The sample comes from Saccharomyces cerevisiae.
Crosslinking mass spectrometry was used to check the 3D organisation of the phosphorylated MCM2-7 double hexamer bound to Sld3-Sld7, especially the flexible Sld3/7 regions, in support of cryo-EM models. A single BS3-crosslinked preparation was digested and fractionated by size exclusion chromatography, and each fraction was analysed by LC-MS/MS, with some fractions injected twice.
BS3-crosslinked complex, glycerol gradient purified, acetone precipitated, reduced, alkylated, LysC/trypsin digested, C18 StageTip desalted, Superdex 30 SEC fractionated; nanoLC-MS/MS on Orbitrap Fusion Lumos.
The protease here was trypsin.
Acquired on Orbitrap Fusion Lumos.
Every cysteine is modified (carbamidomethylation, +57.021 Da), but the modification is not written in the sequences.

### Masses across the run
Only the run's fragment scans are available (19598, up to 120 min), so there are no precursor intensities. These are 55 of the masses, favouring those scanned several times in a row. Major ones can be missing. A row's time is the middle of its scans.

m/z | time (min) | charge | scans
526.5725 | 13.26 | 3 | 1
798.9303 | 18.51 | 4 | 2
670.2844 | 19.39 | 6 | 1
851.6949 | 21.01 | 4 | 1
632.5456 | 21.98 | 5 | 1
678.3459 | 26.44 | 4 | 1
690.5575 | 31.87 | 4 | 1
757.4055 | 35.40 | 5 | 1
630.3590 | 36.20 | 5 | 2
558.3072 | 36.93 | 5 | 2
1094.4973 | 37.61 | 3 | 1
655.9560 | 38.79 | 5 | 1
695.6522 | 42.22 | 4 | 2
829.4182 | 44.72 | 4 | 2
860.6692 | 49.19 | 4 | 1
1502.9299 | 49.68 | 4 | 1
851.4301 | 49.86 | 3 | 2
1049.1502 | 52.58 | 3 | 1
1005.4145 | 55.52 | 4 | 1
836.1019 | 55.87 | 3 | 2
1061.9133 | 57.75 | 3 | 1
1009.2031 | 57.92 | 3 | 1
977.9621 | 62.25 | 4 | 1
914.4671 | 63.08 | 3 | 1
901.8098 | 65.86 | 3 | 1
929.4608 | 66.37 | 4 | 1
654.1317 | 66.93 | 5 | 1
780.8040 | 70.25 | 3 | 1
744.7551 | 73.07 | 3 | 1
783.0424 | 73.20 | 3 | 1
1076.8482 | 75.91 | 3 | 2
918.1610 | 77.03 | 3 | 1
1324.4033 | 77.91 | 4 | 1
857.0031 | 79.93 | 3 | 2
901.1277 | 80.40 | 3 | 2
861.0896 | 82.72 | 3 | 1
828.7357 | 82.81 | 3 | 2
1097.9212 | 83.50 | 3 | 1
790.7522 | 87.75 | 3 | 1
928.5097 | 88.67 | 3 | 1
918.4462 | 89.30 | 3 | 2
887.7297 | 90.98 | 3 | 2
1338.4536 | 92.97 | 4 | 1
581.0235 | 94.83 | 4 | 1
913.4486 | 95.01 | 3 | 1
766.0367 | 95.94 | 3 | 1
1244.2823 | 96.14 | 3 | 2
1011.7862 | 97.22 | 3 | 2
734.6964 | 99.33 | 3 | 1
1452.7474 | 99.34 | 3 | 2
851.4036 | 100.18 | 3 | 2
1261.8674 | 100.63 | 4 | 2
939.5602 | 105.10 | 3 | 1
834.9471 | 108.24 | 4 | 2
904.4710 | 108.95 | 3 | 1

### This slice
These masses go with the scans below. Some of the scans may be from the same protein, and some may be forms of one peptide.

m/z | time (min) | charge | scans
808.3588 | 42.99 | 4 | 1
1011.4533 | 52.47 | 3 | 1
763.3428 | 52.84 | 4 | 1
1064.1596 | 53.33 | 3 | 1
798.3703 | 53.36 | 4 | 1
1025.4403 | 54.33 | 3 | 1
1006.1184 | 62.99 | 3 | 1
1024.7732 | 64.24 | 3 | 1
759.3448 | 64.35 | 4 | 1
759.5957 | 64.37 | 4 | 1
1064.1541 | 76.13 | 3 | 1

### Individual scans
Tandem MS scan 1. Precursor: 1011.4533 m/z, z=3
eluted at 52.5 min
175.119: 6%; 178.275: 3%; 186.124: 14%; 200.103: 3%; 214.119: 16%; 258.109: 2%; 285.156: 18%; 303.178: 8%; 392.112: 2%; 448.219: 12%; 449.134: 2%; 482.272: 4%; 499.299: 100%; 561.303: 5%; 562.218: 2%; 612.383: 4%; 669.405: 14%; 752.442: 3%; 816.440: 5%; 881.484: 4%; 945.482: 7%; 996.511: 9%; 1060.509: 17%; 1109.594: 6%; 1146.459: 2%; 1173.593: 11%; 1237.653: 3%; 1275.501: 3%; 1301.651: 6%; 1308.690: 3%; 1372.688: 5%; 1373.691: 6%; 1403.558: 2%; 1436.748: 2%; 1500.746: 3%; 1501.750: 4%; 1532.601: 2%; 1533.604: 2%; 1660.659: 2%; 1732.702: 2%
Proposed sequence: NVAYIDD[-18.0106]EDEEQEGAAQLDEM[+15.9949]GLPVQR - speculative; else NVAYID[-18.0106]DEDEEQEGAAQLDEM[+15.9949]GLPVQR - speculative; else NVAYIDDED[-18.0106]EEQEGAAQLDEM[+15.9949]GLPVQR - speculative; else NVAYIDDE[-18.0106]DEEQEGAAQLDEM[+15.9949]GLPVQR - speculative
The doubt is over which residue is modified.
Fragment ions (first sequence):
175.119: 6% [y1]; 178.275: 3% [unknown]; 186.124: 14% [a2]; 200.103: 3% [AQ internal]; 214.119: 16% [b2]; 258.109: 2% [EQ internal]; 285.156: 18% [b3]; 303.178: 8% [y2]; 392.112: 2% [DEM[+15.9949] internal]; 448.219: 12% [b4]; 449.134: 2% [DEM[+15.9949]G internal]; 482.272: 4% [y4-NH3]; 499.299: 100% [y4]; 561.303: 5% [b5]; 562.218: 2% [unknown]; 612.383: 4% [y5]; 669.405: 14% [y6]; 752.442: 3% [y7-CH4SO]; 816.440: 5% [y7]; 881.484: 4% [y8-CH4SO]; 945.482: 7% [y8]; 996.511: 9% [y9-CH4SO]; 1060.509: 17% [y9]; 1109.594: 6% [y10-CH4SO]; 1146.459: 2% [b10]; 1173.593: 11% [y10]; 1237.653: 3% [y11-CH4SO]; 1275.501: 3% [b11]; 1301.651: 6% [y11]; 1308.690: 3% [y12-CH4SO]; 1372.688: 5% [y12]; 1373.691: 6% [y12 M+1]; 1403.558: 2% [b12]; 1436.748: 2% [y14-CH4SO]; 1500.746: 3% [y14]; 1501.750: 4% [y14 M+1]; 1532.601: 2% [b13]; 1533.604: 2% [b13 M+1]; 1660.659: 2% [b15]; 1732.702: 2% [unknown]

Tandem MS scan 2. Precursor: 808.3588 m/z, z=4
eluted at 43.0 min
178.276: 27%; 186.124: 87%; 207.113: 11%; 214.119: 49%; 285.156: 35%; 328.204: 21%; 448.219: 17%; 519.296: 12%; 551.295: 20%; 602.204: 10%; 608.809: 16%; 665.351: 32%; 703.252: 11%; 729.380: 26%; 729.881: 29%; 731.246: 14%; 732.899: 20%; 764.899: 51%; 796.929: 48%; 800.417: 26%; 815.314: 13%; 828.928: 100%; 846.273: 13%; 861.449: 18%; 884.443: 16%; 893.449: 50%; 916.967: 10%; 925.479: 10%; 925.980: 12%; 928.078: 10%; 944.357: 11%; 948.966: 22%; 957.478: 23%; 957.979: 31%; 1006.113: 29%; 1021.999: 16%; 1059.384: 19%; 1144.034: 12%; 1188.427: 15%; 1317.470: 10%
Proposed sequence: NVAYIDDEDEEQEGAAQLDEM[+15.9949]GLPVQRR with an aluminium ion in place of three protons (+23.958 Da); the site is not settled - good
Fragment ions:
178.276: 27% [unknown]; 186.124: 87% [a2]; 207.113: 11% [unknown]; 214.119: 49% [b2]; 285.156: 35% [b3]; 328.204: 21% [y5++]; 448.219: 17% [b4]; 519.296: 12% [y9-CH4SO++]; 551.295: 20% [y9++]; 602.204: 10% [unknown]; 608.809: 16% [y10++]; 665.351: 32% [y11++]; 703.252: 11% [unknown]; 729.380: 26% [y12++]; 729.881: 29% [y12++ M+1]; 731.246: 14% [unknown]; 732.899: 20% [y13-CH4SO++]; 764.899: 51% [y13++]; 796.929: 48% [y15-CH4SO++]; 800.417: 26% [y14++]; 815.314: 13% [b7]; 828.928: 100% [y15++]; 846.273: 13% [unknown]; 861.449: 18% [y16-CH4SO++]; 884.443: 16% [y16-H2O++]; 893.449: 50% [y16++]; 916.967: 10% [unknown]; 925.479: 10% [y17-CH4SO++]; 925.980: 12% [y17-CH4SO++ M+1]; 928.078: 10% [unknown]; 944.357: 11% [b8]; 948.966: 22% [y17-NH3++]; 957.478: 23% [y17++]; 957.979: 31% [y17++ M+1]; 1006.113: 29% [unknown]; 1021.999: 16% [y18++]; 1059.384: 19% [b9]; 1144.034: 12% [y20++]; 1188.427: 15% [b10]; 1317.470: 10% [b11]

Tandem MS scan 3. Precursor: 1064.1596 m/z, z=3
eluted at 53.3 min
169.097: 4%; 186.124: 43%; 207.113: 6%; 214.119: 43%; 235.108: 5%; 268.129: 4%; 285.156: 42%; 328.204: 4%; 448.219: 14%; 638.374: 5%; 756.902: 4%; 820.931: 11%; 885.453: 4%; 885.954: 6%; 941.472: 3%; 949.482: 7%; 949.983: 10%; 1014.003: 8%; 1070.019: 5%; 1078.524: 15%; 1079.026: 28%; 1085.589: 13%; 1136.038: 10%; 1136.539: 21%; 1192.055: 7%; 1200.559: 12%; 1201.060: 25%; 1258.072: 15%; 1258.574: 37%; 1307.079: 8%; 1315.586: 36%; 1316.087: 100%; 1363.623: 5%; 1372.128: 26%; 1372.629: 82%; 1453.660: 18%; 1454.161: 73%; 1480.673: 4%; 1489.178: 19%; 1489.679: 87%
Against scan 2, the neutral mass is about 39.95 Da lighter. Recurring here: scan 2's b2, b3, b4 and y5++.
Proposed sequence: NVAYIDDEDEEQEGAAQLDEMGLPVQRR - firm
Fragment ions:
169.097: 4% [unknown]; 186.124: 43% [a2]; 207.113: 6% [AY-CO internal]; 214.119: 43% [b2]; 235.108: 5% [AY internal]; 268.129: 4% [b3-NH3]; 285.156: 42% [b3]; 328.204: 4% [y5++]; 448.219: 14% [b4]; 638.374: 5% [y5-NH3]; 756.902: 4% [y13++]; 820.931: 11% [y15++]; 885.453: 4% [y16++]; 885.954: 6% [y16++ M+1]; 941.472: 3% [unknown]; 949.482: 7% [y17++]; 949.983: 10% [y17++ M+1]; 1014.003: 8% [y18++]; 1070.019: 5% [y19-NH3++]; 1078.524: 15% [y19++]; 1079.026: 28% [y19++ M+1]; 1085.589: 13% [y9]; 1136.038: 10% [y20++]; 1136.539: 21% [y20++ M+1]; 1192.055: 7% [y21-NH3++]; 1200.559: 12% [y21++]; 1201.060: 25% [y21++ M+1]; 1258.072: 15% [y22++]; 1258.574: 37% [y22++ M+1]; 1307.079: 8% [y23-NH3++]; 1315.586: 36% [y23++]; 1316.087: 100% [y23++ M+1]; 1363.623: 5% [y24-NH3++]; 1372.128: 26% [y24++]; 1372.629: 82% [unknown]; 1453.660: 18% [y25++]; 1454.161: 73% [unknown]; 1480.673: 4% [y26-NH3++]; 1489.178: 19% [y26++]; 1489.679: 87% [unknown]

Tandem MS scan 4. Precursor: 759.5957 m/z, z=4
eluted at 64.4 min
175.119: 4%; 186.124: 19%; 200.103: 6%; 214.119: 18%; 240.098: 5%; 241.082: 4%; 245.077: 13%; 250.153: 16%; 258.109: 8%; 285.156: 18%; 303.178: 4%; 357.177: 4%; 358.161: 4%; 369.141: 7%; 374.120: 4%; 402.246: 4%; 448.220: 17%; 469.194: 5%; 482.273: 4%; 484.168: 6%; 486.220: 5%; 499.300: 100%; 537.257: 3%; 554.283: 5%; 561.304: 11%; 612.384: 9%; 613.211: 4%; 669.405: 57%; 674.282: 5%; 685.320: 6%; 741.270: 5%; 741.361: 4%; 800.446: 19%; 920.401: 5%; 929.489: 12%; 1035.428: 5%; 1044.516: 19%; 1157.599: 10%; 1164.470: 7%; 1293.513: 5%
Proposed sequence: NVAYIDDEDEEQEGAAQLDEMGLPVQR with an M+1 precursor - firm
Fragment ions:
175.119: 4% [y1]; 186.124: 19% [a2]; 200.103: 6% [AQ internal]; 214.119: 18% [b2]; 240.098: 5% [EQ-H2O internal]; 241.082: 4% [unknown]; 245.077: 13% [DE internal]; 250.153: 16% [y4++]; 258.109: 8% [EQ internal]; 285.156: 18% [b3]; 303.178: 4% [y2]; 357.177: 4% [QLD internal]; 358.161: 4% [LDE internal]; 369.141: 7% [unknown]; 374.120: 4% [EDE internal]; 402.246: 4% [y3]; 448.220: 17% [b4]; 469.194: 5% [unknown]; 482.273: 4% [y4-NH3]; 484.168: 6% [unknown]; 486.220: 5% [QLDE internal]; 499.300: 100% [y4]; 537.257: 3% [unknown]; 554.283: 5% [unknown]; 561.304: 11% [b5]; 612.384: 9% [y5]; 613.211: 4% [unknown]; 669.405: 57% [y6]; 674.282: 5% [unknown]; 685.320: 6% [unknown]; 741.270: 5% [unknown]; 741.361: 4% [unknown]; 800.446: 19% [y7]; 920.401: 5% [b8]; 929.489: 12% [y8]; 1035.428: 5% [b9]; 1044.516: 19% [y9]; 1157.599: 10% [y10]; 1164.470: 7% [b10]; 1293.513: 5% [b11]

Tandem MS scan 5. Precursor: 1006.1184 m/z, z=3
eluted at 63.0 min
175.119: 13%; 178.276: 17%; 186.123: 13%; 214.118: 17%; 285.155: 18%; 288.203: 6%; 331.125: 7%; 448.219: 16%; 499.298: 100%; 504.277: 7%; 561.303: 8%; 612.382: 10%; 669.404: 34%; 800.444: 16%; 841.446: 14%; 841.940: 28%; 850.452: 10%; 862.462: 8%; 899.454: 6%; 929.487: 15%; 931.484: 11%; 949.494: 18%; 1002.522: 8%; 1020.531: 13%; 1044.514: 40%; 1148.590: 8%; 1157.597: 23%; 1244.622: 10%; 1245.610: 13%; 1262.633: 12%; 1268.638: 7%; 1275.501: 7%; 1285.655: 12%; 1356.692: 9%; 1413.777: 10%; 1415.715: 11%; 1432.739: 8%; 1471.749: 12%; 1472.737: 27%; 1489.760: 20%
Proposed sequence: NVAYIDD[-18.0106]EDEEQEGAAQLDEMGLPVQR - speculative; else NVAYID[-18.0106]DEDEEQEGAAQLDEMGLPVQR - speculative; else NVAYIDDED[-18.0106]EEQEGAAQLDEMGLPVQR - speculative; else NVAYIDDE[-18.0106]DEEQEGAAQLDEMGLPVQR - speculative
The doubt is over which residue is modified.
Fragment ions (first sequence):
175.119: 13% [y1]; 178.276: 17% [unknown]; 186.123: 13% [a2]; 214.118: 17% [b2]; 285.155: 18% [b3]; 288.203: 6% [unknown]; 331.125: 7% [unknown]; 448.219: 16% [b4]; 499.298: 100% [y4]; 504.277: 7% [unknown]; 561.303: 8% [b5]; 612.382: 10% [y5]; 669.404: 34% [y6]; 800.444: 16% [y7]; 841.446: 14% [unknown]; 841.940: 28% [unknown]; 850.452: 10% [unknown]; 862.462: 8% [unknown]; 899.454: 6% [unknown]; 929.487: 15% [y8]; 931.484: 11% [unknown]; 949.494: 18% [unknown]; 1002.522: 8% [unknown]; 1020.531: 13% [unknown]; 1044.514: 40% [y9]; 1148.590: 8% [unknown]; 1157.597: 23% [y10]; 1244.622: 10% [unknown]; 1245.610: 13% [unknown]; 1262.633: 12% [unknown]; 1268.638: 7% [y11-NH3]; 1275.501: 7% [b11]; 1285.655: 12% [y11]; 1356.692: 9% [y12]; 1413.777: 10% [unknown]; 1415.715: 11% [unknown]; 1432.739: 8% [unknown]; 1471.749: 12% [unknown]; 1472.737: 27% [unknown]; 1489.760: 20% [unknown]

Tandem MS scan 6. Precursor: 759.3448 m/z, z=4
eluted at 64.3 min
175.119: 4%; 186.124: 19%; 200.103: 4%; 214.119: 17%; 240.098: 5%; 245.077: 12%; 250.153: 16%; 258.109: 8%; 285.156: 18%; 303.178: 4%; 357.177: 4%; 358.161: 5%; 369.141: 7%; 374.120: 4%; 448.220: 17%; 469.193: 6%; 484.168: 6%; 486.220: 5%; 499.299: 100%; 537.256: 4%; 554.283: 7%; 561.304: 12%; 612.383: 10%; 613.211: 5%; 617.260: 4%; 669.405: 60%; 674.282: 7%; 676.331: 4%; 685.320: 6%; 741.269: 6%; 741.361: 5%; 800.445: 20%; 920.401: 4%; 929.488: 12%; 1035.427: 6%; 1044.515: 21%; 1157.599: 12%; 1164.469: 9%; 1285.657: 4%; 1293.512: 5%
Against scan 3, this peptide measures about 156.11 Da lighter. Recurring here: that scan's b2, b3 and b4. Shifted by that mass, divided by the ion's charge: scan 3's y5++ to 250.153 (y4++ here), y9 to 929.488 (y8 here).
Proposed sequence: NVAYIDDEDEEQEGAAQLDEMGLPVQR - firm
Fragment ions:
175.119: 4% [y1]; 186.124: 19% [a2]; 200.103: 4% [AQ internal]; 214.119: 17% [b2]; 240.098: 5% [EQ-H2O internal]; 245.077: 12% [DE internal]; 250.153: 16% [y4++]; 258.109: 8% [EQ internal]; 285.156: 18% [b3]; 303.178: 4% [y2]; 357.177: 4% [QLD internal]; 358.161: 5% [LDE internal]; 369.141: 7% [unknown]; 374.120: 4% [EDE internal]; 448.220: 17% [b4]; 469.193: 6% [unknown]; 484.168: 6% [unknown]; 486.220: 5% [QLDE internal]; 499.299: 100% [y4]; 537.256: 4% [unknown]; 554.283: 7% [unknown]; 561.304: 12% [b5]; 612.383: 10% [y5]; 613.211: 5% [unknown]; 617.260: 4% [unknown]; 669.405: 60% [y6]; 674.282: 7% [unknown]; 676.331: 4% [b6]; 685.320: 6% [unknown]; 741.269: 6% [unknown]; 741.361: 5% [unknown]; 800.445: 20% [y7]; 920.401: 4% [b8]; 929.488: 12% [y8]; 1035.427: 6% [b9]; 1044.515: 21% [y9]; 1157.599: 12% [y10]; 1164.469: 9% [b10]; 1285.657: 4% [y11]; 1293.512: 5% [b11]

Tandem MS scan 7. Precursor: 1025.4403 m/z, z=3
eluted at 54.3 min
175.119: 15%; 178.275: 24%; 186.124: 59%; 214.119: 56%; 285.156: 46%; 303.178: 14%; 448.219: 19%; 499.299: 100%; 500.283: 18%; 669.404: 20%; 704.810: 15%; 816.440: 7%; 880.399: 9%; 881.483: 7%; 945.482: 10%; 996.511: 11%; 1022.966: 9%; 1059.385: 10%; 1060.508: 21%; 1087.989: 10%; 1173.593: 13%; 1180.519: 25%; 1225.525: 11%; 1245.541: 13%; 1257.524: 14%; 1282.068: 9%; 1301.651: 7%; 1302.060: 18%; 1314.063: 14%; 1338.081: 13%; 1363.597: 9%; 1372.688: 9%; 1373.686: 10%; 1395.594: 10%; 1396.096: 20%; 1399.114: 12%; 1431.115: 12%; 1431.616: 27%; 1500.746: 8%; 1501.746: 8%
Compared with scan 2, the neutral mass is about 156.11 Da lighter. Shared peaks include scan 2's b2, b3, b4 and b9.
Proposed sequence: NVAYIDDEDEEQEGAAQLDEM[+15.9949]GLPVQR plus an aluminium ion in place of three protons (+23.958 Da), site not determined - good
Fragment ions:
175.119: 15% [y1]; 178.275: 24% [unknown]; 186.124: 59% [a2]; 214.119: 56% [b2]; 285.156: 46% [b3]; 303.178: 14% [y2]; 448.219: 19% [b4]; 499.299: 100% [y4]; 500.283: 18% [unknown]; 669.404: 20% [y6]; 704.810: 15% [unknown]; 816.440: 7% [y7]; 880.399: 9% [unknown]; 881.483: 7% [y8-CH4SO]; 945.482: 10% [y8]; 996.511: 11% [y9-CH4SO]; 1022.966: 9% [unknown]; 1059.385: 10% [b9]; 1060.508: 21% [y9]; 1087.989: 10% [unknown]; 1173.593: 13% [y10]; 1180.519: 25% [unknown]; 1225.525: 11% [unknown]; 1245.541: 13% [unknown]; 1257.524: 14% [unknown]; 1282.068: 9% [unknown]; 1301.651: 7% [y11]; 1302.060: 18% [unknown]; 1314.063: 14% [y23++]; 1338.081: 13% [unknown]; 1363.597: 9% [unknown]; 1372.688: 9% [y12]; 1373.686: 10% [y12 M+1]; 1395.594: 10% [y24++]; 1396.096: 20% [y24++ M+1]; 1399.114: 12% [unknown]; 1431.115: 12% [y25++]; 1431.616: 27% [y25++ M+1]; 1500.746: 8% [y14]; 1501.746: 8% [y14 M+1]

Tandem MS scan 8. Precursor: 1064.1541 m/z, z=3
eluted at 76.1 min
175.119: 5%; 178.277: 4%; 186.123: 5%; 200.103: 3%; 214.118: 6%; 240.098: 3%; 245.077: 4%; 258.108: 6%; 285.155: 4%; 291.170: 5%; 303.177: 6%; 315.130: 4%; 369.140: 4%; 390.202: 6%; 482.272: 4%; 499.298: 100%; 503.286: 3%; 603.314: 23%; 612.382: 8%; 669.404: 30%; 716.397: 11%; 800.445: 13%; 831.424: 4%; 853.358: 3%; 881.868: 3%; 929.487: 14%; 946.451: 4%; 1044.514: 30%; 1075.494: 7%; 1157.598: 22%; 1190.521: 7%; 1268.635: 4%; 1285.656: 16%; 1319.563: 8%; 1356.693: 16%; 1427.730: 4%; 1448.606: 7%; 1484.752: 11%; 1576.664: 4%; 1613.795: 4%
Compared with scan 6, the neutral mass is about 156.09 Da heavier. Recurring here: scan 6's y4, y5, y6, y7, y8, y9, y10 and y11.
Proposed sequence: RNVAYIDDEDEEQEGAAQLDEMGLPVQR - firm
Fragment ions:
175.119: 5% [y1]; 178.277: 4% [unknown]; 186.123: 5% [NV-CO internal]; 200.103: 3% [AQ internal]; 214.118: 6% [NV internal]; 240.098: 3% [EQ-H2O internal]; 245.077: 4% [DE internal]; 258.108: 6% [EQ internal]; 285.155: 4% [NVA internal]; 291.170: 5% [unknown]; 303.177: 6% [y2]; 315.130: 4% [QEG internal]; 369.140: 4% [unknown]; 390.202: 6% [unknown]; 482.272: 4% [y4-NH3]; 499.298: 100% [y4]; 503.286: 3% [unknown]; 603.314: 23% [unknown]; 612.382: 8% [y5]; 669.404: 30% [y6]; 716.397: 11% [unknown]; 800.445: 13% [y7]; 831.424: 4% [unknown]; 853.358: 3% [unknown]; 881.868: 3% [unknown]; 929.487: 14% [y8]; 946.451: 4% [unknown]; 1044.514: 30% [y9]; 1075.494: 7% [unknown]; 1157.598: 22% [y10]; 1190.521: 7% [unknown]; 1268.635: 4% [y11-NH3]; 1285.656: 16% [y11]; 1319.563: 8% [unknown]; 1356.693: 16% [y12]; 1427.730: 4% [y13]; 1448.606: 7% [unknown]; 1484.752: 11% [y14]; 1576.664: 4% [unknown]; 1613.795: 4% [y15]

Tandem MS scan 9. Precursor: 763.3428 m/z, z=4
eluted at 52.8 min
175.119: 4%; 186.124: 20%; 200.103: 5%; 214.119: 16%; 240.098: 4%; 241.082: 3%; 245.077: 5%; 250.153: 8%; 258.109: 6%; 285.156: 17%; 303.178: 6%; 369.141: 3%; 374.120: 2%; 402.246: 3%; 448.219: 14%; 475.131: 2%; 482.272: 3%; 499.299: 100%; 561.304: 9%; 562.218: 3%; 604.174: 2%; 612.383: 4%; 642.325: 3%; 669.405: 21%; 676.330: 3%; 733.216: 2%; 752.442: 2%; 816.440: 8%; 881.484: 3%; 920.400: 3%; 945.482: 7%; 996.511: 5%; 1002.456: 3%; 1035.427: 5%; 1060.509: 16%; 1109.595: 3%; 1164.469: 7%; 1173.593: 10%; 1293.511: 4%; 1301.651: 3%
Relative to scan 6, this peptide measures about 15.99 Da heavier. The peaks in common include that scan's b10, b11, y1, y2, y4, y4++, y5 and y6. Moved by the same mass: scan 6's y7 to 816.440, y8 to 945.482, y9 to 1060.509, y10 to 1173.593, y11 to 1301.651.
Proposed sequence: NVAYIDDEDEEQEGAAQLDEM[+15.9949]GLPVQR - firm
Fragment ions:
175.119: 4% [y1]; 186.124: 20% [a2]; 200.103: 5% [AQ internal]; 214.119: 16% [b2]; 240.098: 4% [EQ-H2O internal]; 241.082: 3% [unknown]; 245.077: 5% [DE internal]; 250.153: 8% [y4++]; 258.109: 6% [EQ internal]; 285.156: 17% [b3]; 303.178: 6% [y2]; 369.141: 3% [unknown]; 374.120: 2% [EDE internal]; 402.246: 3% [y3]; 448.219: 14% [b4]; 475.131: 2% [DDED internal]; 482.272: 3% [y4-NH3]; 499.299: 100% [y4]; 561.304: 9% [b5]; 562.218: 3% [unknown]; 604.174: 2% [unknown]; 612.383: 4% [y5]; 642.325: 3% [y11-H2O++]; 669.405: 21% [y6]; 676.330: 3% [b6]; 733.216: 2% [unknown]; 752.442: 2% [y7-CH4SO]; 816.440: 8% [y7]; 881.484: 3% [y8-CH4SO]; 920.400: 3% [b8]; 945.482: 7% [y8]; 996.511: 5% [y9-CH4SO]; 1002.456: 3% [unknown]; 1035.427: 5% [b9]; 1060.509: 16% [y9]; 1109.595: 3% [y10-CH4SO]; 1164.469: 7% [b10]; 1173.593: 10% [y10]; 1293.511: 4% [b11]; 1301.651: 3% [y11]

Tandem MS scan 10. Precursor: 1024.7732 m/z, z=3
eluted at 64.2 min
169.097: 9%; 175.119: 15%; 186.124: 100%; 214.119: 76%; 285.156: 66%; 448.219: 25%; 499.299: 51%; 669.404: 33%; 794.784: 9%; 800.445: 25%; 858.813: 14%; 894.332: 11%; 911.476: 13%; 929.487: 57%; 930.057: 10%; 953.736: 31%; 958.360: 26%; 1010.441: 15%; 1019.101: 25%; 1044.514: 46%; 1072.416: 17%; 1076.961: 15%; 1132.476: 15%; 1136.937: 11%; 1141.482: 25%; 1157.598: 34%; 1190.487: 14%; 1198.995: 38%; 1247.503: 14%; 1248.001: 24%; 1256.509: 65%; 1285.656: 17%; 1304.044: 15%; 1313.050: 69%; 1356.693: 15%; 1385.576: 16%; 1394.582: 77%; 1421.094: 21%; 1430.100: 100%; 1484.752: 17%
Proposed sequence: unassigned

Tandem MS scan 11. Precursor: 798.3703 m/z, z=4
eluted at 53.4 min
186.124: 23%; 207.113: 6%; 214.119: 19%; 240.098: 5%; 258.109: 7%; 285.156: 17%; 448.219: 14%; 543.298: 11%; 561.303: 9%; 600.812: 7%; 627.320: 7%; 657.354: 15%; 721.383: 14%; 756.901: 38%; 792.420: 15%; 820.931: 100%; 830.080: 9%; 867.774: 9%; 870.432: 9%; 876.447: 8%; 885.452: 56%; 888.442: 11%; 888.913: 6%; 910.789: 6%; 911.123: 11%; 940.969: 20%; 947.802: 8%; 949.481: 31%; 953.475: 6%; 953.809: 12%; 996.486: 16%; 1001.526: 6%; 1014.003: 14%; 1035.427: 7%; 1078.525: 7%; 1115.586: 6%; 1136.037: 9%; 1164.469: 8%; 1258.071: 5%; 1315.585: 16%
The same neutral mass as scan 3, at another charge and at about the same time. The peaks in common include that scan's y15++, y16++, y17++, y18++, y19++, y20++, y22++ and y23++.
Proposed sequence: NVAYIDDEDEEQEGAAQLDEMGLPVQRR - firm
Fragment ions:
186.124: 23% [a2]; 207.113: 6% [unknown]; 214.119: 19% [b2]; 240.098: 5% [EQ-H2O internal]; 258.109: 7% [EQ internal]; 285.156: 17% [b3]; 448.219: 14% [b4]; 543.298: 11% [y9++]; 561.303: 9% [b5]; 600.812: 7% [y10++]; 627.320: 7% [unknown]; 657.354: 15% [y11++]; 721.383: 14% [y12++]; 756.901: 38% [y13++]; 792.420: 15% [y14++]; 820.931: 100% [y15++]; 830.080: 9% [unknown]; 867.774: 9% [unknown]; 870.432: 9% [unknown]; 876.447: 8% [y16-H2O++]; 885.452: 56% [y16++]; 888.442: 11% [unknown]; 888.913: 6% [unknown]; 910.789: 6% [unknown]; 911.123: 11% [unknown]; 940.969: 20% [y17-NH3++]; 947.802: 8% [unknown]; 949.481: 31% [y17++]; 953.475: 6% [unknown]; 953.809: 12% [unknown]; 996.486: 16% [unknown]; 1001.526: 6% [unknown]; 1014.003: 14% [y18++]; 1035.427: 7% [b9]; 1078.525: 7% [y19++]; 1115.586: 6% [unknown]; 1136.037: 9% [y20++]; 1164.469: 8% [b10]; 1258.071: 5% [y22++]; 1315.585: 16% [y23++]

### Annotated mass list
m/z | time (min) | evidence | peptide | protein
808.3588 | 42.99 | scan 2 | NVAYIDDEDEEQEGAAQLDEM[+15.9949]GLPVQRR plus an aluminium ion in place of three protons (+23.958 Da), site not determined | MCM2
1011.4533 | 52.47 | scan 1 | NVAYIDD[-18.0106]EDEEQEGAAQLDEM[+15.9949]GLPVQR (only a guess) | MCM2, if the peptide is right
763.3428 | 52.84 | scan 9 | NVAYIDDEDEEQEGAAQLDEM[+15.9949]GLPVQR | MCM2
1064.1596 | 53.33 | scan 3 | NVAYIDDEDEEQEGAAQLDEMGLPVQRR | MCM2
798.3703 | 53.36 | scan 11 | NVAYIDDEDEEQEGAAQLDEMGLPVQRR | MCM2
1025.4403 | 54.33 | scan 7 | NVAYIDDEDEEQEGAAQLDEM[+15.9949]GLPVQR with an aluminium ion in place of three protons (+23.958 Da) (unlocalised) | MCM2
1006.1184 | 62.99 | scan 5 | NVAYIDD[-18.0106]EDEEQEGAAQLDEMGLPVQR (only a guess) | MCM2, if the peptide is right
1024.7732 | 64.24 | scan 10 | unassigned | -
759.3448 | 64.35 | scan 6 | NVAYIDDEDEEQEGAAQLDEMGLPVQR | MCM2
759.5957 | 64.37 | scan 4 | NVAYIDDEDEEQEGAAQLDEMGLPVQR with an M+1 precursor | MCM2
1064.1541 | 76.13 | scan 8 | RNVAYIDDEDEEQEGAAQLDEMGLPVQR | MCM2

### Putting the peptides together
- Scans 2, 3, 4, 6, 7, 8, 9 and 11: 3 peptides of DNA replication licensing factor MCM2 (MCM2, P29469). These scans cover residues 124-152 of its 868 residues. Scans 1 and 5 may belong here too.